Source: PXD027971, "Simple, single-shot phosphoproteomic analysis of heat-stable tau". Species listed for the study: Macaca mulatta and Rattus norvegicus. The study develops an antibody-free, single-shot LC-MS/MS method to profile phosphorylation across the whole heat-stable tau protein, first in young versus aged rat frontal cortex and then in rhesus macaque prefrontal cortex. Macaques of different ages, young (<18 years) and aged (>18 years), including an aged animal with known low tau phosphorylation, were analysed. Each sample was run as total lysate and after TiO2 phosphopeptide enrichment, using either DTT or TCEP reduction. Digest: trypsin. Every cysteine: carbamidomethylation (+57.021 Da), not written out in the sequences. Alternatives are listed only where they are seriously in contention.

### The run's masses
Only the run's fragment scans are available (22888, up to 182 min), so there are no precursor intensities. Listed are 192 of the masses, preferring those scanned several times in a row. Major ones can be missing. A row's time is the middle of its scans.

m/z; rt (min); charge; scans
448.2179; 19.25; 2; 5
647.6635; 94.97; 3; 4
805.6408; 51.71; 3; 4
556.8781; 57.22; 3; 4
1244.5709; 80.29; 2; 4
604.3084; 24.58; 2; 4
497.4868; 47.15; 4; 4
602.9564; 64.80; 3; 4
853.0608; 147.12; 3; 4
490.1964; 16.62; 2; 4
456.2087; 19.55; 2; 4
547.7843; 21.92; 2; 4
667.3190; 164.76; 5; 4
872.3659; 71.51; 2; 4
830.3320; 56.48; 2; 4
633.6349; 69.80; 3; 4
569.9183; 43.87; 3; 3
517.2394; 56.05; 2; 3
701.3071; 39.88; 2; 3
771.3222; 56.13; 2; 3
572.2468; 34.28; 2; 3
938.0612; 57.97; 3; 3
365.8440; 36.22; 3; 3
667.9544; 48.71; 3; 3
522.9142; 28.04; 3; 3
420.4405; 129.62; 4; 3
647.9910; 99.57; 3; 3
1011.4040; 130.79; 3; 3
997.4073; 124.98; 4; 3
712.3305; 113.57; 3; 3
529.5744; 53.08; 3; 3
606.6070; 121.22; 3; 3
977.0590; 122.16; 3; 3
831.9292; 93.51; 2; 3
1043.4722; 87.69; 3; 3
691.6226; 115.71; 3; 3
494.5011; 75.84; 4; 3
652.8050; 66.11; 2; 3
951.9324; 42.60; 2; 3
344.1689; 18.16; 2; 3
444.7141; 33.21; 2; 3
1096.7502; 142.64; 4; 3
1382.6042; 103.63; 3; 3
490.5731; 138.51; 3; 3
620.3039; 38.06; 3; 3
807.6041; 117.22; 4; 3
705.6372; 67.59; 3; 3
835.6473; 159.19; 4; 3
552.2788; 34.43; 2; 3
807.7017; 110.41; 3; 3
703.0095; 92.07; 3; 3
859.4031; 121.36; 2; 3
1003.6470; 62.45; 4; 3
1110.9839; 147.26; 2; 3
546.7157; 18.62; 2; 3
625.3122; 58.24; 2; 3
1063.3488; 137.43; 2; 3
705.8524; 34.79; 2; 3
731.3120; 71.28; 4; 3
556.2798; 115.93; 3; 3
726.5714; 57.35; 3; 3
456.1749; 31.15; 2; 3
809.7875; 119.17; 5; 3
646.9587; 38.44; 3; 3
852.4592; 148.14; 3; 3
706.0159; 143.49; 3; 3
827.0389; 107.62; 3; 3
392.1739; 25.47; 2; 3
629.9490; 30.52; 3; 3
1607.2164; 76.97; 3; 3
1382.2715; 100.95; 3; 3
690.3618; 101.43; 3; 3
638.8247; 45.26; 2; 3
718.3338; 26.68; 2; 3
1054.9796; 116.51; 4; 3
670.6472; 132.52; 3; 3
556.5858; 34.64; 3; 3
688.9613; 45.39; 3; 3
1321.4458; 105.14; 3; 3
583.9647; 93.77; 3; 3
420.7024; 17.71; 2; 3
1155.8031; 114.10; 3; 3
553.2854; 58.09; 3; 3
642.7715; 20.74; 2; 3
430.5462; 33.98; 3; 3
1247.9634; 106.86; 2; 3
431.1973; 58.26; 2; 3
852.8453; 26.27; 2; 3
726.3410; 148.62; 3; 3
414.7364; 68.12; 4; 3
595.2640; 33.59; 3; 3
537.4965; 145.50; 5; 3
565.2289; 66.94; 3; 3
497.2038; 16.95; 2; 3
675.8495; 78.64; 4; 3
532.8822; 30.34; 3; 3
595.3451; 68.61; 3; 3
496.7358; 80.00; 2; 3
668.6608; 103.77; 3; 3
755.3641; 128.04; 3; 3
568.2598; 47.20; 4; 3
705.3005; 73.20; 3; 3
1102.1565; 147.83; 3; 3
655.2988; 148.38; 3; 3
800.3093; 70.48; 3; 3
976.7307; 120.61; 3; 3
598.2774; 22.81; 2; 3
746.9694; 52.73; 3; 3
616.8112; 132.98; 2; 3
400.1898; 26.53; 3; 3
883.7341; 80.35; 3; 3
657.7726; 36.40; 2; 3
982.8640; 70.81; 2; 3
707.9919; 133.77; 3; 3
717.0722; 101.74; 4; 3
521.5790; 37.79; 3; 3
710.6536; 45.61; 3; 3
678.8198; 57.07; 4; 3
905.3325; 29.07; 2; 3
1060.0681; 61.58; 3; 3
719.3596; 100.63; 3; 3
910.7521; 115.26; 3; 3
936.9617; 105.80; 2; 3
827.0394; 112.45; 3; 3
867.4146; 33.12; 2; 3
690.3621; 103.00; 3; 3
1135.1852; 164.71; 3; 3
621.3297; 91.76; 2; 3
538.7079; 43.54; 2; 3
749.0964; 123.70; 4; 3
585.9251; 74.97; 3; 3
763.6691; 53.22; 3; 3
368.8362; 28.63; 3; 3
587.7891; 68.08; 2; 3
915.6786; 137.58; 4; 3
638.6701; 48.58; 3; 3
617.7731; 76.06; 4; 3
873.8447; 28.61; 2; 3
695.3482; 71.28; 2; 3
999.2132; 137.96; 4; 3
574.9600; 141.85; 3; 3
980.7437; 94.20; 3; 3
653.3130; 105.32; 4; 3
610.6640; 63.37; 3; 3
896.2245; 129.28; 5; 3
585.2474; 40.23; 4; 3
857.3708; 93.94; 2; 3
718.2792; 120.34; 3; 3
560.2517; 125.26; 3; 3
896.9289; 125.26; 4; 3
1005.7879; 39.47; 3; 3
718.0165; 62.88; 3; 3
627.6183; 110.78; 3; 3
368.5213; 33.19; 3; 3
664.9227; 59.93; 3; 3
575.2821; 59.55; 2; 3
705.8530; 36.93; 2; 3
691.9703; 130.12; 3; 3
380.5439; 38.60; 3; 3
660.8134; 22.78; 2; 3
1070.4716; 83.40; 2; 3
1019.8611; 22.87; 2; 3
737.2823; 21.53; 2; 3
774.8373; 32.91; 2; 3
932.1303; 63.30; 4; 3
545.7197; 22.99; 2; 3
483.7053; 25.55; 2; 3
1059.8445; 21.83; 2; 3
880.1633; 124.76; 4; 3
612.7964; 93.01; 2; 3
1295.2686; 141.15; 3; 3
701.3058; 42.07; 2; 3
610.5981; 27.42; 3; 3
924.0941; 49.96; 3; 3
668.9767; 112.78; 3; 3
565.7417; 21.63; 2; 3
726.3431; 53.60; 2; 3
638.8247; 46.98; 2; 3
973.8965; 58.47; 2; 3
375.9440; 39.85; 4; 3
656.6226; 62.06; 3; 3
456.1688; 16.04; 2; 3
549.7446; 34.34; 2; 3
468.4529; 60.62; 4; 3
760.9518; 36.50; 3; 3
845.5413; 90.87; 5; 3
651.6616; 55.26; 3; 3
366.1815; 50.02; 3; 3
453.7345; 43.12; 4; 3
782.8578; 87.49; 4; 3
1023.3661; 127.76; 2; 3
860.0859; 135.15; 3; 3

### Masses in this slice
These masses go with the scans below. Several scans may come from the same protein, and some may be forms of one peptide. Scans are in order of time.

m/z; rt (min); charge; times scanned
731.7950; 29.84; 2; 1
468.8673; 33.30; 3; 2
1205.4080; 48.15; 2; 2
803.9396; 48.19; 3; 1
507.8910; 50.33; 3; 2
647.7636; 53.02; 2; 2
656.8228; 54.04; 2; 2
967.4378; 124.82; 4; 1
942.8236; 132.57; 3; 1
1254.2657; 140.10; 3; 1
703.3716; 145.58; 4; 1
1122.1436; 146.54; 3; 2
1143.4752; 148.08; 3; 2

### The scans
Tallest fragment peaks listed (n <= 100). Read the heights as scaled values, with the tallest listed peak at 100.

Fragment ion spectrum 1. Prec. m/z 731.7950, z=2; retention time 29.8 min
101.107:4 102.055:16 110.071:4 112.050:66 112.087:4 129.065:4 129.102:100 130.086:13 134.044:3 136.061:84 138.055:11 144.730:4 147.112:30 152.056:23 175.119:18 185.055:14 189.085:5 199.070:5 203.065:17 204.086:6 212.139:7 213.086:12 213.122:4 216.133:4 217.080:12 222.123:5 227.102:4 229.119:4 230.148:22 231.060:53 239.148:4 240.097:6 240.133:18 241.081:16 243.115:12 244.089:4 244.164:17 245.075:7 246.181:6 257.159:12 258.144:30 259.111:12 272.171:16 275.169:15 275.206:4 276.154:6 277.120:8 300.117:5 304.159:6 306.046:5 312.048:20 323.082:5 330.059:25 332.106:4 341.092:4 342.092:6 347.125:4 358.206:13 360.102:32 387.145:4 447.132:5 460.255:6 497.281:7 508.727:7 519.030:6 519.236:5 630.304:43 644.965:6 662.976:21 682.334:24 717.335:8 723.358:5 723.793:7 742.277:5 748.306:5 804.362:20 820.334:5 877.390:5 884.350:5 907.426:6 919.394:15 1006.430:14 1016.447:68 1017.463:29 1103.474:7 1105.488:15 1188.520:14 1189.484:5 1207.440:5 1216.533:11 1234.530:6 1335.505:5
Candidate: DDESPDSSPEEQK
Posterior probability: 0.99
Peak identities:
- 101.11: imm. K
- 102.06: imm. E
- 129.10: y1-18
- 130.09: y1-17
- 147.11: y1
- 203.07: a2
- 231.06: b2
- 257.16: y2-18
- 258.14: y2-17
- 275.17: y2
- 300.12: int. SPD
- 332.11: a3
- 342.09: b3-18
- 360.10: b3
- 387.15: int. EEQ
- 447.13: b4
- 508.73: y9(2+)
- 630.30: y5
- 717.34: y6
- 804.36: y7
- 919.39: y8
- 1016.45: y9
- 1103.47: y10

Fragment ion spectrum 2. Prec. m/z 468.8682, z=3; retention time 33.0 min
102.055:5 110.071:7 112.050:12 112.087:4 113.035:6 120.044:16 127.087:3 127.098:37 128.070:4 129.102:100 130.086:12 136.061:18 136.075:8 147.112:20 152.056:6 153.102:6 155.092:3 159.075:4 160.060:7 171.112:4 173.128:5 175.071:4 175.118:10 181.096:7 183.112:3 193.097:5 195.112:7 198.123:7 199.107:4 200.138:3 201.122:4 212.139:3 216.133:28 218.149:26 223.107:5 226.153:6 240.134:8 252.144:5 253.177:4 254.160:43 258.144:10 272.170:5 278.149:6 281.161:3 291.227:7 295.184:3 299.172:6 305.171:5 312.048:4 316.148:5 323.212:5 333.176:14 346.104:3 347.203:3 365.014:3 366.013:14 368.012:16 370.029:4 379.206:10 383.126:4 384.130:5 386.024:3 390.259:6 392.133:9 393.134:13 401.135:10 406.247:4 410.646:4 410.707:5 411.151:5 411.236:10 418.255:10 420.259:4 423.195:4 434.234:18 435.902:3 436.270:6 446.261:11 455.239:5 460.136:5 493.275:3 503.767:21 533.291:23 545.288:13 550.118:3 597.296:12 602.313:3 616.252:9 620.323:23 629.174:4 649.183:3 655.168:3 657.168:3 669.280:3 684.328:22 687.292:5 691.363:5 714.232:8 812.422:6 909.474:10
Candidate: SKSES[Phospho]DASSLDAK
Posterior probability: 0.50
Other candidates: SKS[Phospho]ESDASSLDAK, 0.40; S[Phospho]KSESDASSLDAK, 0.05
The site of the modification is ambiguous.
Peak identities (top candidate):
- 102.06: imm. E
- 129.10: y1-18
- 130.09: y1-17
- 147.11: y1
- 198.12: b2-18
- 199.11: b2-17
- 200.14: y2-18
- 201.12: y2-17
- 216.13: b2
- 218.15: y2
- 258.14: y5-18(2+)
- 316.15: y3-17
- 333.18: y3
- 384.13: b7-18(2+)
- 393.13: b7(2+)
- 446.26: y4
- 533.29: y5
- 602.31: y6-18
- 616.25: b6-98
- 620.32: y6
- 687.29: b7-98
- 691.36: y7
- 714.23: b6

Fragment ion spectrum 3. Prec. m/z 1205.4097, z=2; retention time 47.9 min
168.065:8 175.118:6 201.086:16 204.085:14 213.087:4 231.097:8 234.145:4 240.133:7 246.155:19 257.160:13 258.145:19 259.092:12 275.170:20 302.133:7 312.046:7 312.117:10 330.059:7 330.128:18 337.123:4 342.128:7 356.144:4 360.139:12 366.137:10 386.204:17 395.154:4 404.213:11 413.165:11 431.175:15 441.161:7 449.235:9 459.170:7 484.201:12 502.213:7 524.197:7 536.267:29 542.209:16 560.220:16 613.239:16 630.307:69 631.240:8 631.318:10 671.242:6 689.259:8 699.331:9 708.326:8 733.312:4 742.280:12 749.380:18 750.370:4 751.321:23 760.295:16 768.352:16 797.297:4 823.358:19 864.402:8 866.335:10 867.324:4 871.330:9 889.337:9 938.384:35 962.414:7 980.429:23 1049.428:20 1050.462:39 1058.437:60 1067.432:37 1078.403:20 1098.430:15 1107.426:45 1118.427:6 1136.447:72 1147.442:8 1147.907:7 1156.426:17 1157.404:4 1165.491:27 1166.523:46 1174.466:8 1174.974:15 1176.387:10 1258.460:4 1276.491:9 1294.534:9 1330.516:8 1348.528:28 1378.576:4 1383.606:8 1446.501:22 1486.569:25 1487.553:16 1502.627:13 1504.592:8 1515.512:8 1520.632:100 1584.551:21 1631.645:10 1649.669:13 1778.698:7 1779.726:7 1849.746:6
Candidate: SVYSDRDDES[Phospho]PDS[Phospho]S[Phospho]PEEQK
Posterior probability: 0.99
Peak identities:
- 257.16: y2-18
- 258.15: y2-17
- 275.17: y2
- 356.14: int. PEE
- 386.20: y3-18
- 404.21: y3
- 484.20: int. PEEQ
- 630.31: y5
- 699.33: y6-98
- 708.33: b6
- 797.30: y6
- 823.36: b7
- 866.34: y7-98
- 938.38: b8
- 1049.43: b9-18
- 1067.43: b9
- 1078.40: y9-98
- 1136.45: b10-98
- 1156.43: precursor-98(2+)
- 1176.39: y9
- 1348.53: b12-98
- 1446.50: b12
- 1515.51: b13-98

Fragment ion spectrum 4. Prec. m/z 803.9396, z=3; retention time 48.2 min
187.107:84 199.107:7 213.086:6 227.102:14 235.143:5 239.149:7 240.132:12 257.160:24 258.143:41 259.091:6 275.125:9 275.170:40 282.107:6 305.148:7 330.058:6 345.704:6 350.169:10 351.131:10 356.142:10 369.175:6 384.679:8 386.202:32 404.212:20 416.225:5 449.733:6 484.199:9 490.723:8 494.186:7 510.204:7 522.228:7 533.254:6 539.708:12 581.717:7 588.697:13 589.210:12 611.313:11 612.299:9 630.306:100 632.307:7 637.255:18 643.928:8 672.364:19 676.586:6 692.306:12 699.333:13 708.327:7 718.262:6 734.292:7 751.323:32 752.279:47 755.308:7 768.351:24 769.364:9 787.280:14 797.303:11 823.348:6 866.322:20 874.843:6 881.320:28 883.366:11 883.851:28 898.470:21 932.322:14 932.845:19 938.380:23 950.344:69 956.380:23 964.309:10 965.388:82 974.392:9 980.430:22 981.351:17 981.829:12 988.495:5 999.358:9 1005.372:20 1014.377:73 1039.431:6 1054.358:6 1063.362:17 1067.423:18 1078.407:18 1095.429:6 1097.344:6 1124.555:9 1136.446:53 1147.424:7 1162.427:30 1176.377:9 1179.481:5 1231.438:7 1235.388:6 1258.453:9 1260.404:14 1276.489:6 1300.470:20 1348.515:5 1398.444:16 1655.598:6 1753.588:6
Same neutral mass as scan 3, in a different charge state and at about the same time. The peaks in common include that scan's b7, b8, b9, y2, y3, y5, y6 and y9.
Candidate: SVYSDRDDES[Phospho]PDS[Phospho]S[Phospho]PEEQK
Posterior probability: 0.99
Peak identities:
- 187.11: b2
- 257.16: y2-18
- 258.14: y2-17
- 275.17: y2
- 350.17: b3
- 356.14: int. PEE
- 386.20: y3-18
- 404.21: y3
- 484.20: int. PEEQ
- 522.23: int. YSDR
- 533.25: y4
- 539.71: y9-98(2+)
- 588.70: y9(2+)
- 612.30: y5-18
- 630.31: y5
- 699.33: y6-98
- 708.33: b6
- 797.30: y6
- 823.35: b7
- 866.32: y7-98
- 938.38: b8
- 964.31: y7
- 981.35: y8-98
- 981.83: y16-98(2+)
- 1039.43: a9
- 1063.36: y17-98(2+)
- 1067.42: b9
- 1078.41: y9-98
- 1136.45: b10-98
- 1176.38: y9
- 1348.52: b12-98

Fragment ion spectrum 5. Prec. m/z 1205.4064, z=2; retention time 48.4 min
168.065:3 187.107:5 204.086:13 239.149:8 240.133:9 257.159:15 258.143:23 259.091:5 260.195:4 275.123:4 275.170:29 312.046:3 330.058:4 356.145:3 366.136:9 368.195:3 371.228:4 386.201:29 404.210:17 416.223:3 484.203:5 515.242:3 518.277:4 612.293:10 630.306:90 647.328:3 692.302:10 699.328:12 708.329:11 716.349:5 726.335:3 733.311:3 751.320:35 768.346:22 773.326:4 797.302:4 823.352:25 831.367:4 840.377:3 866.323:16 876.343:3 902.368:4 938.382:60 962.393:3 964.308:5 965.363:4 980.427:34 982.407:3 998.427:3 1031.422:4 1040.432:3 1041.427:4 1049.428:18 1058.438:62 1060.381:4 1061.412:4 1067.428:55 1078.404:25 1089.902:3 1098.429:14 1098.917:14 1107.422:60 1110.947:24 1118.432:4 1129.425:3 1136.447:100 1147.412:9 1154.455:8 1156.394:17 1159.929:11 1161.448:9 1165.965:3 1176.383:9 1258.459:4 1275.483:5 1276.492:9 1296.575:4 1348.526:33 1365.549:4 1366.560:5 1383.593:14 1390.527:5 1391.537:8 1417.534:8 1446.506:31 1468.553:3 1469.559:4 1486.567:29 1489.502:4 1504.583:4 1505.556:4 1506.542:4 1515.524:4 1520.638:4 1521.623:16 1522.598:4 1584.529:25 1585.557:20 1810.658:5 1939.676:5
Same neutral mass as scan 4, in a different charge state and at about the same time. Shared peaks include that scan's b8, b9, y2, y3, y5, y6, y7 and y9.
Candidate: SVYSDRDDES[Phospho]PDS[Phospho]S[Phospho]PEEQK
Posterior probability: 0.99
Peak identities:
- 187.11: b2
- 257.16: y2-18
- 258.14: y2-17
- 259.09: int. EE
- 275.17: y2
- 356.15: int. PEE
- 386.20: y3-18
- 404.21: y3
- 484.20: int. PEEQ
- 515.24: y4-18
- 612.29: y5-18
- 630.31: y5
- 699.33: y6-98
- 708.33: b6
- 797.30: y6
- 823.35: b7
- 866.32: y7-98
- 938.38: b8
- 964.31: y7
- 1049.43: b9-18
- 1067.43: b9
- 1078.40: y9-98
- 1136.45: b10-98
- 1176.38: y9
- 1348.53: b12-98
- 1446.51: b12
- 1515.52: b13-98

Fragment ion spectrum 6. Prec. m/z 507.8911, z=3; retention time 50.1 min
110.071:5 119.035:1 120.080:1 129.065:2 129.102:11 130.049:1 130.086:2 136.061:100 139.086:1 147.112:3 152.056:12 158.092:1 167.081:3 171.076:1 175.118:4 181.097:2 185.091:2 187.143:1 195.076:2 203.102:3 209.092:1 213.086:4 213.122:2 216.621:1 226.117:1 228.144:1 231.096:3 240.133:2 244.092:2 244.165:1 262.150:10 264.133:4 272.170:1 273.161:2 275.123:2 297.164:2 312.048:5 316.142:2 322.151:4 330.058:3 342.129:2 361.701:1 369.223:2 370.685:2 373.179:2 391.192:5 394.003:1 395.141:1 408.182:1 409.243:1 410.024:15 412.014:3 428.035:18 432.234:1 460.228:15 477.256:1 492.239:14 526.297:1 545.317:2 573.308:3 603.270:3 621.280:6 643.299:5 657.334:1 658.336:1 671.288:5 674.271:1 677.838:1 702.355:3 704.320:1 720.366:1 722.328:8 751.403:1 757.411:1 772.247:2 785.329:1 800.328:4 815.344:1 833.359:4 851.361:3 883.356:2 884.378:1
Candidate: ARS[Phospho]YIETETESR
Posterior probability: 0.99
Peak identities:
- 158.09: y1-17
- 175.12: y1
- 228.14: b2
- 262.15: y2
- 297.16: b3-98
- 373.18: y3-18
- 391.19: y3
- 395.14: b3
- 460.23: b4-98
- 492.24: y4
- 573.31: b5-98
- 603.27: y5-18
- 621.28: y5
- 671.29: b5
- 674.27: b11(2+)
- 702.36: b6-98
- 704.32: y6-18
- 722.33: y6
- 800.33: b6
- 833.36: y7-18

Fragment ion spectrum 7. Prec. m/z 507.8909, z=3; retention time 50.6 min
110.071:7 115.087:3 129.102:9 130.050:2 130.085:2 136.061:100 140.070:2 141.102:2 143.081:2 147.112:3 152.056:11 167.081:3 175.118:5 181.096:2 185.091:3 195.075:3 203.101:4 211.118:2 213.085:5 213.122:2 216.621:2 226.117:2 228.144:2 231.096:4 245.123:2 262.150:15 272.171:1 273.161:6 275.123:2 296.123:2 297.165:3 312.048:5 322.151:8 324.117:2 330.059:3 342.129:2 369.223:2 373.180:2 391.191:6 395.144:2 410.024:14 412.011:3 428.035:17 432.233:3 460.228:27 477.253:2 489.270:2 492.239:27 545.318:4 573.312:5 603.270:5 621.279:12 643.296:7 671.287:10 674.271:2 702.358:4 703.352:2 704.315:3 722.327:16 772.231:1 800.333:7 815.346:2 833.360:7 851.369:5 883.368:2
The same precursor as scan 6. Recurring here: that scan's b6, b11(2+), y1, y2, y3, y4, y5 and y6.
Candidate: ARS[Phospho]YIETETESR
Posterior probability: 0.99
Peak identities:
- 175.12: y1
- 211.12: b2-17
- 228.14: b2
- 245.12: y2-17
- 262.15: y2
- 297.17: b3-98
- 373.18: y3-18
- 391.19: y3
- 395.14: b3
- 460.23: b4-98
- 492.24: y4
- 573.31: b5-98
- 603.27: y5-18
- 621.28: y5
- 643.30: a5
- 671.29: b5
- 674.27: b11(2+)
- 702.36: b6-98
- 704.32: y6-18
- 722.33: y6
- 800.33: b6
- 833.36: y7-18
- 851.37: y7
- 883.37: b7-18

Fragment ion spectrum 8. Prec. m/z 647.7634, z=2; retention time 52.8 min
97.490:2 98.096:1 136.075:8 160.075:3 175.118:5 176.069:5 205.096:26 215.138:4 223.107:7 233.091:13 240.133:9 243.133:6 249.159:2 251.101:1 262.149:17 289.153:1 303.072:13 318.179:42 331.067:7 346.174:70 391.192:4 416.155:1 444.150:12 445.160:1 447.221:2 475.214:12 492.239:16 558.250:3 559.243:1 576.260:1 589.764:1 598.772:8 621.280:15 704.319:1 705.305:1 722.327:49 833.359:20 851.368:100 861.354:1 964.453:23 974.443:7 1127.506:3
Relative to scan 7, the neutral mass is about 227.14 Da lighter. Recurring here: that scan's y1, y2, y3, y4, y5, y6 and y7. Moved by the same mass: scan 7's b5 to 444.15 (b3 here).
Candidate: S[Phospho]YIETETESR
Posterior probability: 0.99
Peak identities:
- 136.08: imm. Y
- 175.12: y1
- 215.14: int. IE-28
- 233.09: b2-98
- 243.13: int. IE
- 262.15: y2
- 303.07: a2
- 331.07: b2
- 346.17: b3-98
- 391.19: y3
- 416.16: a3
- 444.15: b3
- 475.21: b4-98
- 492.24: y4
- 576.26: b5-98
- 598.77: precursor-98(2+)
- 621.28: y5
- 704.32: y6-18
- 705.31: b6-98
- 722.33: y6
- 833.36: y7-18
- 851.37: y7
- 964.45: y8
- 1127.51: y9

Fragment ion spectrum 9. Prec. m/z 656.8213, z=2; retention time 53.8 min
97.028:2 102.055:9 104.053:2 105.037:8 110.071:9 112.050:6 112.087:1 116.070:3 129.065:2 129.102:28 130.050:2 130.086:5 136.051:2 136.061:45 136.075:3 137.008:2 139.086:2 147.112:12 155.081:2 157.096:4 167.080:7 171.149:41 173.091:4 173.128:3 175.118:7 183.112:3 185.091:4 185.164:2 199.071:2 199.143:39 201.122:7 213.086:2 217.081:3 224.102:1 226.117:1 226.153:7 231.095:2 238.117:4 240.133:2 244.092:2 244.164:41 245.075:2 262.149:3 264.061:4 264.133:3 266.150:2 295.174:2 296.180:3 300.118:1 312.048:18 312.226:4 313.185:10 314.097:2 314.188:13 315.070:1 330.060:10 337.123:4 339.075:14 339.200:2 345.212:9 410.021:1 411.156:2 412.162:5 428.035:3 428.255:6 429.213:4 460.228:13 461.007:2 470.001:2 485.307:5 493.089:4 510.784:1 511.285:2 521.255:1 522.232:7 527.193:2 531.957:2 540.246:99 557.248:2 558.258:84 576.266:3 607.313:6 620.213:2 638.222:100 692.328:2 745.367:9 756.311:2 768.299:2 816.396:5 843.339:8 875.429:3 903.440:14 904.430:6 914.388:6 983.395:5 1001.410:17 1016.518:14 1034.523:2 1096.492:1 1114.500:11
Candidate: VVISASTET[Phospho]PTK
Posterior probability: 0.85
Other candidates: VVISAST[Phospho]ETPTK, 0.05
The site of the modification is ambiguous.
Peak identities (top candidate):
- 102.06: imm. E
- 129.10: y1-18
- 130.09: y1-17
- 147.11: y1
- 171.15: a2
- 199.14: b2
- 312.23: b3
- 345.21: y3
- 428.26: y4-98
- 745.37: y7-98
- 756.31: y6
- 816.40: y8-98
- 843.34: y7
- 903.44: y9-98
- 914.39: y8
- 983.40: y9-18
- 1001.41: y9
- 1016.52: y10-98
- 1096.49: y10-18
- 1114.50: y10

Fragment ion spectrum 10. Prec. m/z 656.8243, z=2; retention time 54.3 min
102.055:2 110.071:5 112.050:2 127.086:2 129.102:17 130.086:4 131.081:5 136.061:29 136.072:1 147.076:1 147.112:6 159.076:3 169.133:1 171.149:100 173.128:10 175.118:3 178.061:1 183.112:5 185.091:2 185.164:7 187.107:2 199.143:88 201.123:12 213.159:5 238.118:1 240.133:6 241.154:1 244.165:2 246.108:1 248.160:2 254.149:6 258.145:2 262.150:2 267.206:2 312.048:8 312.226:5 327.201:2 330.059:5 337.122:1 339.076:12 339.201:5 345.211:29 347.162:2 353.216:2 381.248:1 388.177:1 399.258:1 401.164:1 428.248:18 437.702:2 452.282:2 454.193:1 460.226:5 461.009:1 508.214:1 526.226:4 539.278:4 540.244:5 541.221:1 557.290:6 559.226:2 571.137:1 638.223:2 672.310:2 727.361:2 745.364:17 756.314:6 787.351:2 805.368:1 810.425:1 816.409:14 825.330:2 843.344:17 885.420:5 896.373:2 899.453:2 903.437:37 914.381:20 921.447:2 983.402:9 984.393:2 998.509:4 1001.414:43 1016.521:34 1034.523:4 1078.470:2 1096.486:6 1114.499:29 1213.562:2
Same precursor as scan 9. Recurring here: scan 9's b3, y1, y3, y6, y7, y8, y9 and y10.
Candidate: VVISASTET[Phospho]PTK
Posterior probability: 0.99
Peak identities:
- 102.06: imm. E
- 129.10: y1-18
- 130.09: y1-17
- 131.08: int. SA-28
- 147.11: y1
- 159.08: int. SA
- 171.15: a2
- 173.13: int. IS-28
- 183.11: int. IS-18
- 185.16: int. VI-28
- 199.14: b2
- 201.12: int. IS
- 213.16: int. VI
- 246.11: int. SAS
- 248.16: y2
- 312.23: b3
- 327.20: y3-18
- 345.21: y3
- 381.25: b4-18
- 399.26: b4
- 428.25: y4-98
- 452.28: b5-18
- 508.21: y4-18
- 526.23: y4
- 557.29: y5-98
- 745.36: y7-98
- 756.31: y6
- 816.41: y8-98
- 825.33: y7-18
- 843.34: y7
- 896.37: y8-18
- 903.44: y9-98
- 914.38: y8
- 983.40: y9-18
- 984.39: y9-17
- 1001.41: y9
- 1016.52: y10-98
- 1096.49: y10-18
- 1114.50: y10
- 1213.56: y11

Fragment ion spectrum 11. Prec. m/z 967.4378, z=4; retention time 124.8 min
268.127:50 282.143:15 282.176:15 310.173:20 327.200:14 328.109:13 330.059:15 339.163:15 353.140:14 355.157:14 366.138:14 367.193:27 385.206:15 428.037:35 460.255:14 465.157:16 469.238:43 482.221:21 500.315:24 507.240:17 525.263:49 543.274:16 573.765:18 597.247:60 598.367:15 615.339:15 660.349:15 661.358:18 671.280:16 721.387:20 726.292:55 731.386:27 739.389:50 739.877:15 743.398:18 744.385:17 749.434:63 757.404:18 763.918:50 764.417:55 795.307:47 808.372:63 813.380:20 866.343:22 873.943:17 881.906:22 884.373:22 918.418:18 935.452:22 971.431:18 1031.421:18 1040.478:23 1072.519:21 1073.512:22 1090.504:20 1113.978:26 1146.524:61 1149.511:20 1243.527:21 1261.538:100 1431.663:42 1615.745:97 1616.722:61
Candidate: TLPTSVSAPPSAEDESAFSDDFPSGLDGESEEDGAKPK
Posterior probability: 0.90
Peak identities:
- 282.14: int. PPS
- 385.21: int. PTSV
- 465.16: int. FSDD
- 482.22: int. PPSAE
- 500.32: y5
- 543.27: int. PTSVSA
- 573.77: y11(2+)
- 597.25: int. PPSAED
- 615.34: y6
- 739.39: b8-18
- 744.39: y7
- 757.40: b8
- 808.37: y16(2+)
- 881.91: y17(2+)
- 1113.98: y21(2+)
- 1146.52: y11
- 1149.51: y22(2+)
- 1243.53: y12-18
- 1261.54: y12
- 1431.66: y14
- 1615.75: y16

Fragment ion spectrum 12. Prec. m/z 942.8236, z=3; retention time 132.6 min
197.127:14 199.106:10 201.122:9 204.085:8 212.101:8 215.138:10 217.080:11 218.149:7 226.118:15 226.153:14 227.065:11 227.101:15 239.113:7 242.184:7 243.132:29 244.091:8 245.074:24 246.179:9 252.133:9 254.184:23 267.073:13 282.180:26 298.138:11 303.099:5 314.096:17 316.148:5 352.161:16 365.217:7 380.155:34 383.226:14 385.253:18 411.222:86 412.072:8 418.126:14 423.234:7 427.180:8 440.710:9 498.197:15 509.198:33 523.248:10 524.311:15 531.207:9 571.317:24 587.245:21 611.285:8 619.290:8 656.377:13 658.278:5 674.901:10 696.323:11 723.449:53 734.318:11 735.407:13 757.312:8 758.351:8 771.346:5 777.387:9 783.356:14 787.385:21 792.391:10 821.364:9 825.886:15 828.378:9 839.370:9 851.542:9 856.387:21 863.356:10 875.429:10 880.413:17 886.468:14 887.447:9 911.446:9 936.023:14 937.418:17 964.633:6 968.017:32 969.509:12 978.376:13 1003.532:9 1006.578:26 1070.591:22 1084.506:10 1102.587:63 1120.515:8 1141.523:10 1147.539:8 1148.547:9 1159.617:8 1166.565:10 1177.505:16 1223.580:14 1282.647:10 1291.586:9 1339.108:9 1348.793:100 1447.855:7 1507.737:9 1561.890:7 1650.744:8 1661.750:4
Candidate: S[Phospho]VIEIPTAPM[Oxidation]ENVPSAEIKPQIPIR via the M+1 peak
Posterior probability: 0.80
Other candidates: S[Phospho]VIEIPTAP[Oxidation]MENVPSAEIKPQIPIR via the M+1 peak, 0.15
The site of the modification is ambiguous.
Peak identities (top candidate):
- 267.07: b2
- 282.18: b3-98
- 352.16: a3
- 380.16: b3
- 383.23: int. IPTA
- 385.25: y3
- 411.22: b4-98
- 509.20: b4
- 524.31: b5-98
- 587.25: int. PM[Oxidation]ENV
- 674.90: y12(2+)
- 723.45: y6
- 851.54: y7
- 936.02: y17-64(2+)
- 964.63: y8
- 968.02: y17(2+)
- 1003.53: y18(2+)
- 1070.59: y20-64(2+)
- 1102.59: y20(2+)
- 1166.57: b11-98
- 1348.79: y12
- 1447.86: y13
- 1561.89: y14
- 1661.75: b15

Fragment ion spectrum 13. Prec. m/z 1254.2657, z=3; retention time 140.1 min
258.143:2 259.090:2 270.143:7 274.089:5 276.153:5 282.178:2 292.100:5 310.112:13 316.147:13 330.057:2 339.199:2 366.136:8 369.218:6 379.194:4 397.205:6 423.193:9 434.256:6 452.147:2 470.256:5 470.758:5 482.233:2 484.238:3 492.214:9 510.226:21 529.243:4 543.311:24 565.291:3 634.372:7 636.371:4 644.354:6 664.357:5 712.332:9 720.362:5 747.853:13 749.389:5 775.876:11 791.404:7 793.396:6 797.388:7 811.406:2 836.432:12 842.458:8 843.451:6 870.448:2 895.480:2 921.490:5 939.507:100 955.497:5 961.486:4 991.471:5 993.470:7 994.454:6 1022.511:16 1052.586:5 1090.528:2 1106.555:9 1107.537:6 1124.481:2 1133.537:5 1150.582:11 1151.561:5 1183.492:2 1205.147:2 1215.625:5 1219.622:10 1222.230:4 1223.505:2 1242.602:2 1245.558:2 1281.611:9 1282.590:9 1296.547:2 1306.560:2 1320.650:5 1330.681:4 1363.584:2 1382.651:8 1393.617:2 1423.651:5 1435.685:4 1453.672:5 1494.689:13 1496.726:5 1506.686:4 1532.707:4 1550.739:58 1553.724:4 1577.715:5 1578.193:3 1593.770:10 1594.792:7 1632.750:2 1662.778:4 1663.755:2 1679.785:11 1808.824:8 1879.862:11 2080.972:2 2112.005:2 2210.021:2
Candidate: VVISASTET[Phospho]PTKEAVSTVAEEPATMQWSDSLSTVK via the M+1 peak
Posterior probability: 0.40
Other candidates: VVIS[Phospho]ASTETPTKEAVSTVAEEPATMQWSDSLSTVK via the M+1 peak, 0.25; VVISAS[Phospho]TETPTKEAVSTVAEEPATMQWSDSLSTVK via the M+1 peak, 0.15; VVISASTETPT[Phospho]KEAVSTVAEEPATMQWSDSLSTVK via the M+1 peak, 0.10
The site of the modification is ambiguous.
Peak identities (top candidate):
- 258.14: int. AVS
- 270.14: int. PAT
- 316.15: int. DSL
- 434.26: y4
- 529.24: int. PATMQ
- 634.37: y6
- 712.33: b13(2+)
- 747.85: b14(2+)
- 749.39: y7
- 775.88: y14(2+)
- 797.39: b15(2+)
- 836.43: y8
- 870.45: b9-98
- 1022.51: y9
- 1133.54: y21(2+)
- 1150.58: y10
- 1281.61: y11
- 1320.65: b26-98(2+)
- 1382.65: y12
- 1423.65: b13
- 1435.69: y13-18
- 1453.67: y13
- 1494.69: b14
- 1532.71: y14-18
- 1550.74: y14
- 1593.77: b15
- 1662.78: b16-18
- 1663.76: b31(2+)
- 1679.79: y15
- 1808.82: y16
- 1879.86: y17
- 2080.97: b20
- 2210.02: b21

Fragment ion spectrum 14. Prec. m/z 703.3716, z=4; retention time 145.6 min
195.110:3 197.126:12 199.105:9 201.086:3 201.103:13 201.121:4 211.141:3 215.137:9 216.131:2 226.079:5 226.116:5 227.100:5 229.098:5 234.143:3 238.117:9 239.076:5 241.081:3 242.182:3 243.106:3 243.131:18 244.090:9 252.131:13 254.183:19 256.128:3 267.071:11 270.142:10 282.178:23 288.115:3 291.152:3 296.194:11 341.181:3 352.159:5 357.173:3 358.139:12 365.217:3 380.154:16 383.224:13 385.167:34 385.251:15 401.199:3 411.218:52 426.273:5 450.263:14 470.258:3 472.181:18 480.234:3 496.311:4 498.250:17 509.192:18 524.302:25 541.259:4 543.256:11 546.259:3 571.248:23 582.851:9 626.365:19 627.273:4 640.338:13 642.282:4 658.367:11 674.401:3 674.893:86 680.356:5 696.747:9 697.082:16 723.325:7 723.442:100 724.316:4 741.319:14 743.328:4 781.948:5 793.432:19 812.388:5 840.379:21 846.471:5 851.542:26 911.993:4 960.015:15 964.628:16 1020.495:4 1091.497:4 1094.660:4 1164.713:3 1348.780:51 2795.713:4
Candidate: S[Phospho]VIEIPTAPMENVPSAEIKPQIPIR via the M+1 peak
Posterior probability: 0.80
Other candidates: S[Phospho]VIEIPTAPMEN[Deamidated]VPSAEIKPQIPIR, 0.20
A deamidated peptide is hard to tell from a heavier isotope of the unmodified one.
Peak identities (top candidate):
- 197.13: int. VP
- 199.11: int. PT
- 201.09: int. AE
- 201.10: int. PM-28
- 211.14: int. IP
- 215.14: int. IE-28
- 226.08: int. EN-18
- 226.12: int. PQ
- 229.10: int. PM
- 238.12: int. PSA-18
- 239.08: a2
- 242.18: int. IK
- 243.13: int. IE
- 244.09: int. EN
- 252.13: int. PTA-18
- 256.13: int. PSA
- 267.07: b2
- 270.14: int. PTA
- 282.18: b3-98
- 288.12: int. SAE
- 352.16: a3
- 358.14: int. PME
- 380.15: b3
- 383.22: int. IPTA
- 385.17: int. PSAE
- 385.25: y3
- 401.20: int. SAEI
- 411.22: b4-98
- 426.27: y7(2+)
- 450.26: y12(3+)
- 472.18: int. PMEN
- 498.25: int. PSAEI
- 509.19: b4
- 524.30: b5-98
- 571.25: int. PMENV
- 582.85: y10(2+)
- 626.37: y11(2+)
- 627.27: int. PTAPME
- 640.34: y17(3+)
- 674.89: y12(2+)
- 723.44: y6
- 793.43: b8-98
- 851.54: y7
- 960.02: y17(2+)
- 964.63: y8
- 1164.71: y10
- 1348.78: y12

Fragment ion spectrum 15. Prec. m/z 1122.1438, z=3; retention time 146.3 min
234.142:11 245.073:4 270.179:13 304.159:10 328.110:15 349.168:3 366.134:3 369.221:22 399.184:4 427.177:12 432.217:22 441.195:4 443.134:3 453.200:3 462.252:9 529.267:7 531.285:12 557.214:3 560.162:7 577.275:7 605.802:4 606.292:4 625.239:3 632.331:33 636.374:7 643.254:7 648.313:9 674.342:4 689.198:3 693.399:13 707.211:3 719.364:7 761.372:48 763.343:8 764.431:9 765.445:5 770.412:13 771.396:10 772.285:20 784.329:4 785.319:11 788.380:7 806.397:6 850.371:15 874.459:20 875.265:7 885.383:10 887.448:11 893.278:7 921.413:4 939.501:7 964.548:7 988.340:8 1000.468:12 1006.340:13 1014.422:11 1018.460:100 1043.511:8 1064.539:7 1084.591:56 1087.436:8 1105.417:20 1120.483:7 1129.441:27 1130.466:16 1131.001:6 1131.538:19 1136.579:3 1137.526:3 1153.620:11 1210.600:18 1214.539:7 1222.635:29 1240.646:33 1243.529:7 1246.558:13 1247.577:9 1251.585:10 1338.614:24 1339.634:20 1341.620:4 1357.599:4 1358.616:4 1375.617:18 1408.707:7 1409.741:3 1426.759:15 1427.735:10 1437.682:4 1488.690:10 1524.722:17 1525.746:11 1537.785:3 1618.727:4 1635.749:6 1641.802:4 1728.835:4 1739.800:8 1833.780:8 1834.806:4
Candidate: EAM[Oxidation]DDEGELVPDDVSEEIEDLPASDADLDSK
Posterior probability: 0.99
Peak identities:
- 234.14: y2
- 328.11: int. PDD
- 349.17: y3
- 427.18: int. VPDD
- 462.25: y4
- 557.21: int. PASDAD
- 560.16: b5-18
- 577.28: y5
- 643.25: int. PDDVSE
- 648.31: y6
- 689.20: b6-18
- 707.21: b6
- 763.34: y7
- 850.37: y8
- 875.27: b8-18
- 893.28: b8
- 921.41: y9
- 988.34: b9-18
- 1006.34: b9
- 1018.46: y10
- 1105.42: b10
- 1131.54: y11
- 1246.56: y12
- 1357.60: y13-18
- 1375.62: y13
- 1488.69: y14
- 1833.78: y17

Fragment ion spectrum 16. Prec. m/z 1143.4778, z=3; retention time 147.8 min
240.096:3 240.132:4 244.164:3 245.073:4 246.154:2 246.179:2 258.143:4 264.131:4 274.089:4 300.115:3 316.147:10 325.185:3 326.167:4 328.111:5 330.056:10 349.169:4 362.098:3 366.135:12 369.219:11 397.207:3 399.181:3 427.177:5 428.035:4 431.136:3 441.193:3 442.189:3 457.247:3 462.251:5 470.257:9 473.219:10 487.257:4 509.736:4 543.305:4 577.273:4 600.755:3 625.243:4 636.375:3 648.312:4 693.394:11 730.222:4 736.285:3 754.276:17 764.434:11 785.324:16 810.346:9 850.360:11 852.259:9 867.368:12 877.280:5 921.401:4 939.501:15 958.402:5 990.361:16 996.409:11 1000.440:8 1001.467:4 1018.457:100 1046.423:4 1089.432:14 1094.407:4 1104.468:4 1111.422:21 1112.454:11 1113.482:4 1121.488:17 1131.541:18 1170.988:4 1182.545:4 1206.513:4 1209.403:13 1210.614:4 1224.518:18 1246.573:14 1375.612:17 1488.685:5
Relative to scan 15, the neutral mass is about 64.00 Da heavier. Shared peaks include that scan's y6, y8, y9, y10, y11, y12, y13 and y14.
Candidate: EAMDDEGELVPDDVS[Phospho]EEIEDLPASDADLDSK
Posterior probability: 0.90
Peak identities:
- 245.07: int. DE
- 316.15: y6-17(2+)
- 326.17: int. DLP
- 328.11: int. PDD
- 349.17: y3
- 362.10: int. MDD
- 397.21: int. DLPA
- 427.18: int. VPDD
- 431.14: int. DEGE
- 442.19: int. PASDA
- 462.25: y4
- 509.74: y10(2+)
- 577.27: y5
- 648.31: y6
- 730.22: b7-18
- 850.36: y8
- 877.28: b8
- 921.40: y9
- 990.36: b9
- 1000.44: y10-18
- 1018.46: y10
- 1089.43: b10
- 1121.49: y21-98(2+)
- 1131.54: y11
- 1246.57: y12
- 1375.61: y13
- 1488.69: y14

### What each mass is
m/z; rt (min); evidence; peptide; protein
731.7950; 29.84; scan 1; DDESPDSSPEEQK; Ank2
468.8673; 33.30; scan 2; SKSES[Phospho]DASSLDAK (site uncertain); Ank2
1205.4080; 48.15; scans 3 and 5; SVYSDRDDES[Phospho]PDS[Phospho]S[Phospho]PEEQK; Ank2
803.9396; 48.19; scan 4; SVYSDRDDES[Phospho]PDS[Phospho]S[Phospho]PEEQK; Ank2
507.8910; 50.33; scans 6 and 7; ARS[Phospho]YIETETESR; Ank2
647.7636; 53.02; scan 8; S[Phospho]YIETETESR; Ank2
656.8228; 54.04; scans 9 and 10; VVISASTET[Phospho]PTK; Ank2
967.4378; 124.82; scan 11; TLPTSVSAPPSAEDESAFSDDFPSGLDGESEEDGAKPK; Ank2
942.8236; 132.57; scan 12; S[Phospho]VIEIPTAPM[Oxidation]ENVPSAEIKPQIPIR via the M+1 peak (site uncertain); Ank2
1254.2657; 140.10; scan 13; VVISASTET[Phospho]PTKEAVSTVAEEPATMQWSDSLSTVK via the M+1 peak (site uncertain); Ank2
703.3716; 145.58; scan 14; S[Phospho]VIEIPTAPMENVPSAEIKPQIPIR via the M+1 peak (uncertain); Ank2
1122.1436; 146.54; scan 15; EAM[Oxidation]DDEGELVPDDVSEEIEDLPASDADLDSK; Ank2
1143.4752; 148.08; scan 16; EAMDDEGELVPDDVS[Phospho]EEIEDLPASDADLDSK; Ank2

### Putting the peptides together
- Scans 1, 2, 3, 4, 5, 6, 7, 8, 9, 10, 11, 12, 13, 14, 15 and 16: 10 peptides of Ankyrin 2 (Ank2, F1M9N9, Rattus norvegicus). These scans cover residues 3160-3225, 3247-3328, 3371-3383 and 3390-3401 of its 3928 residues.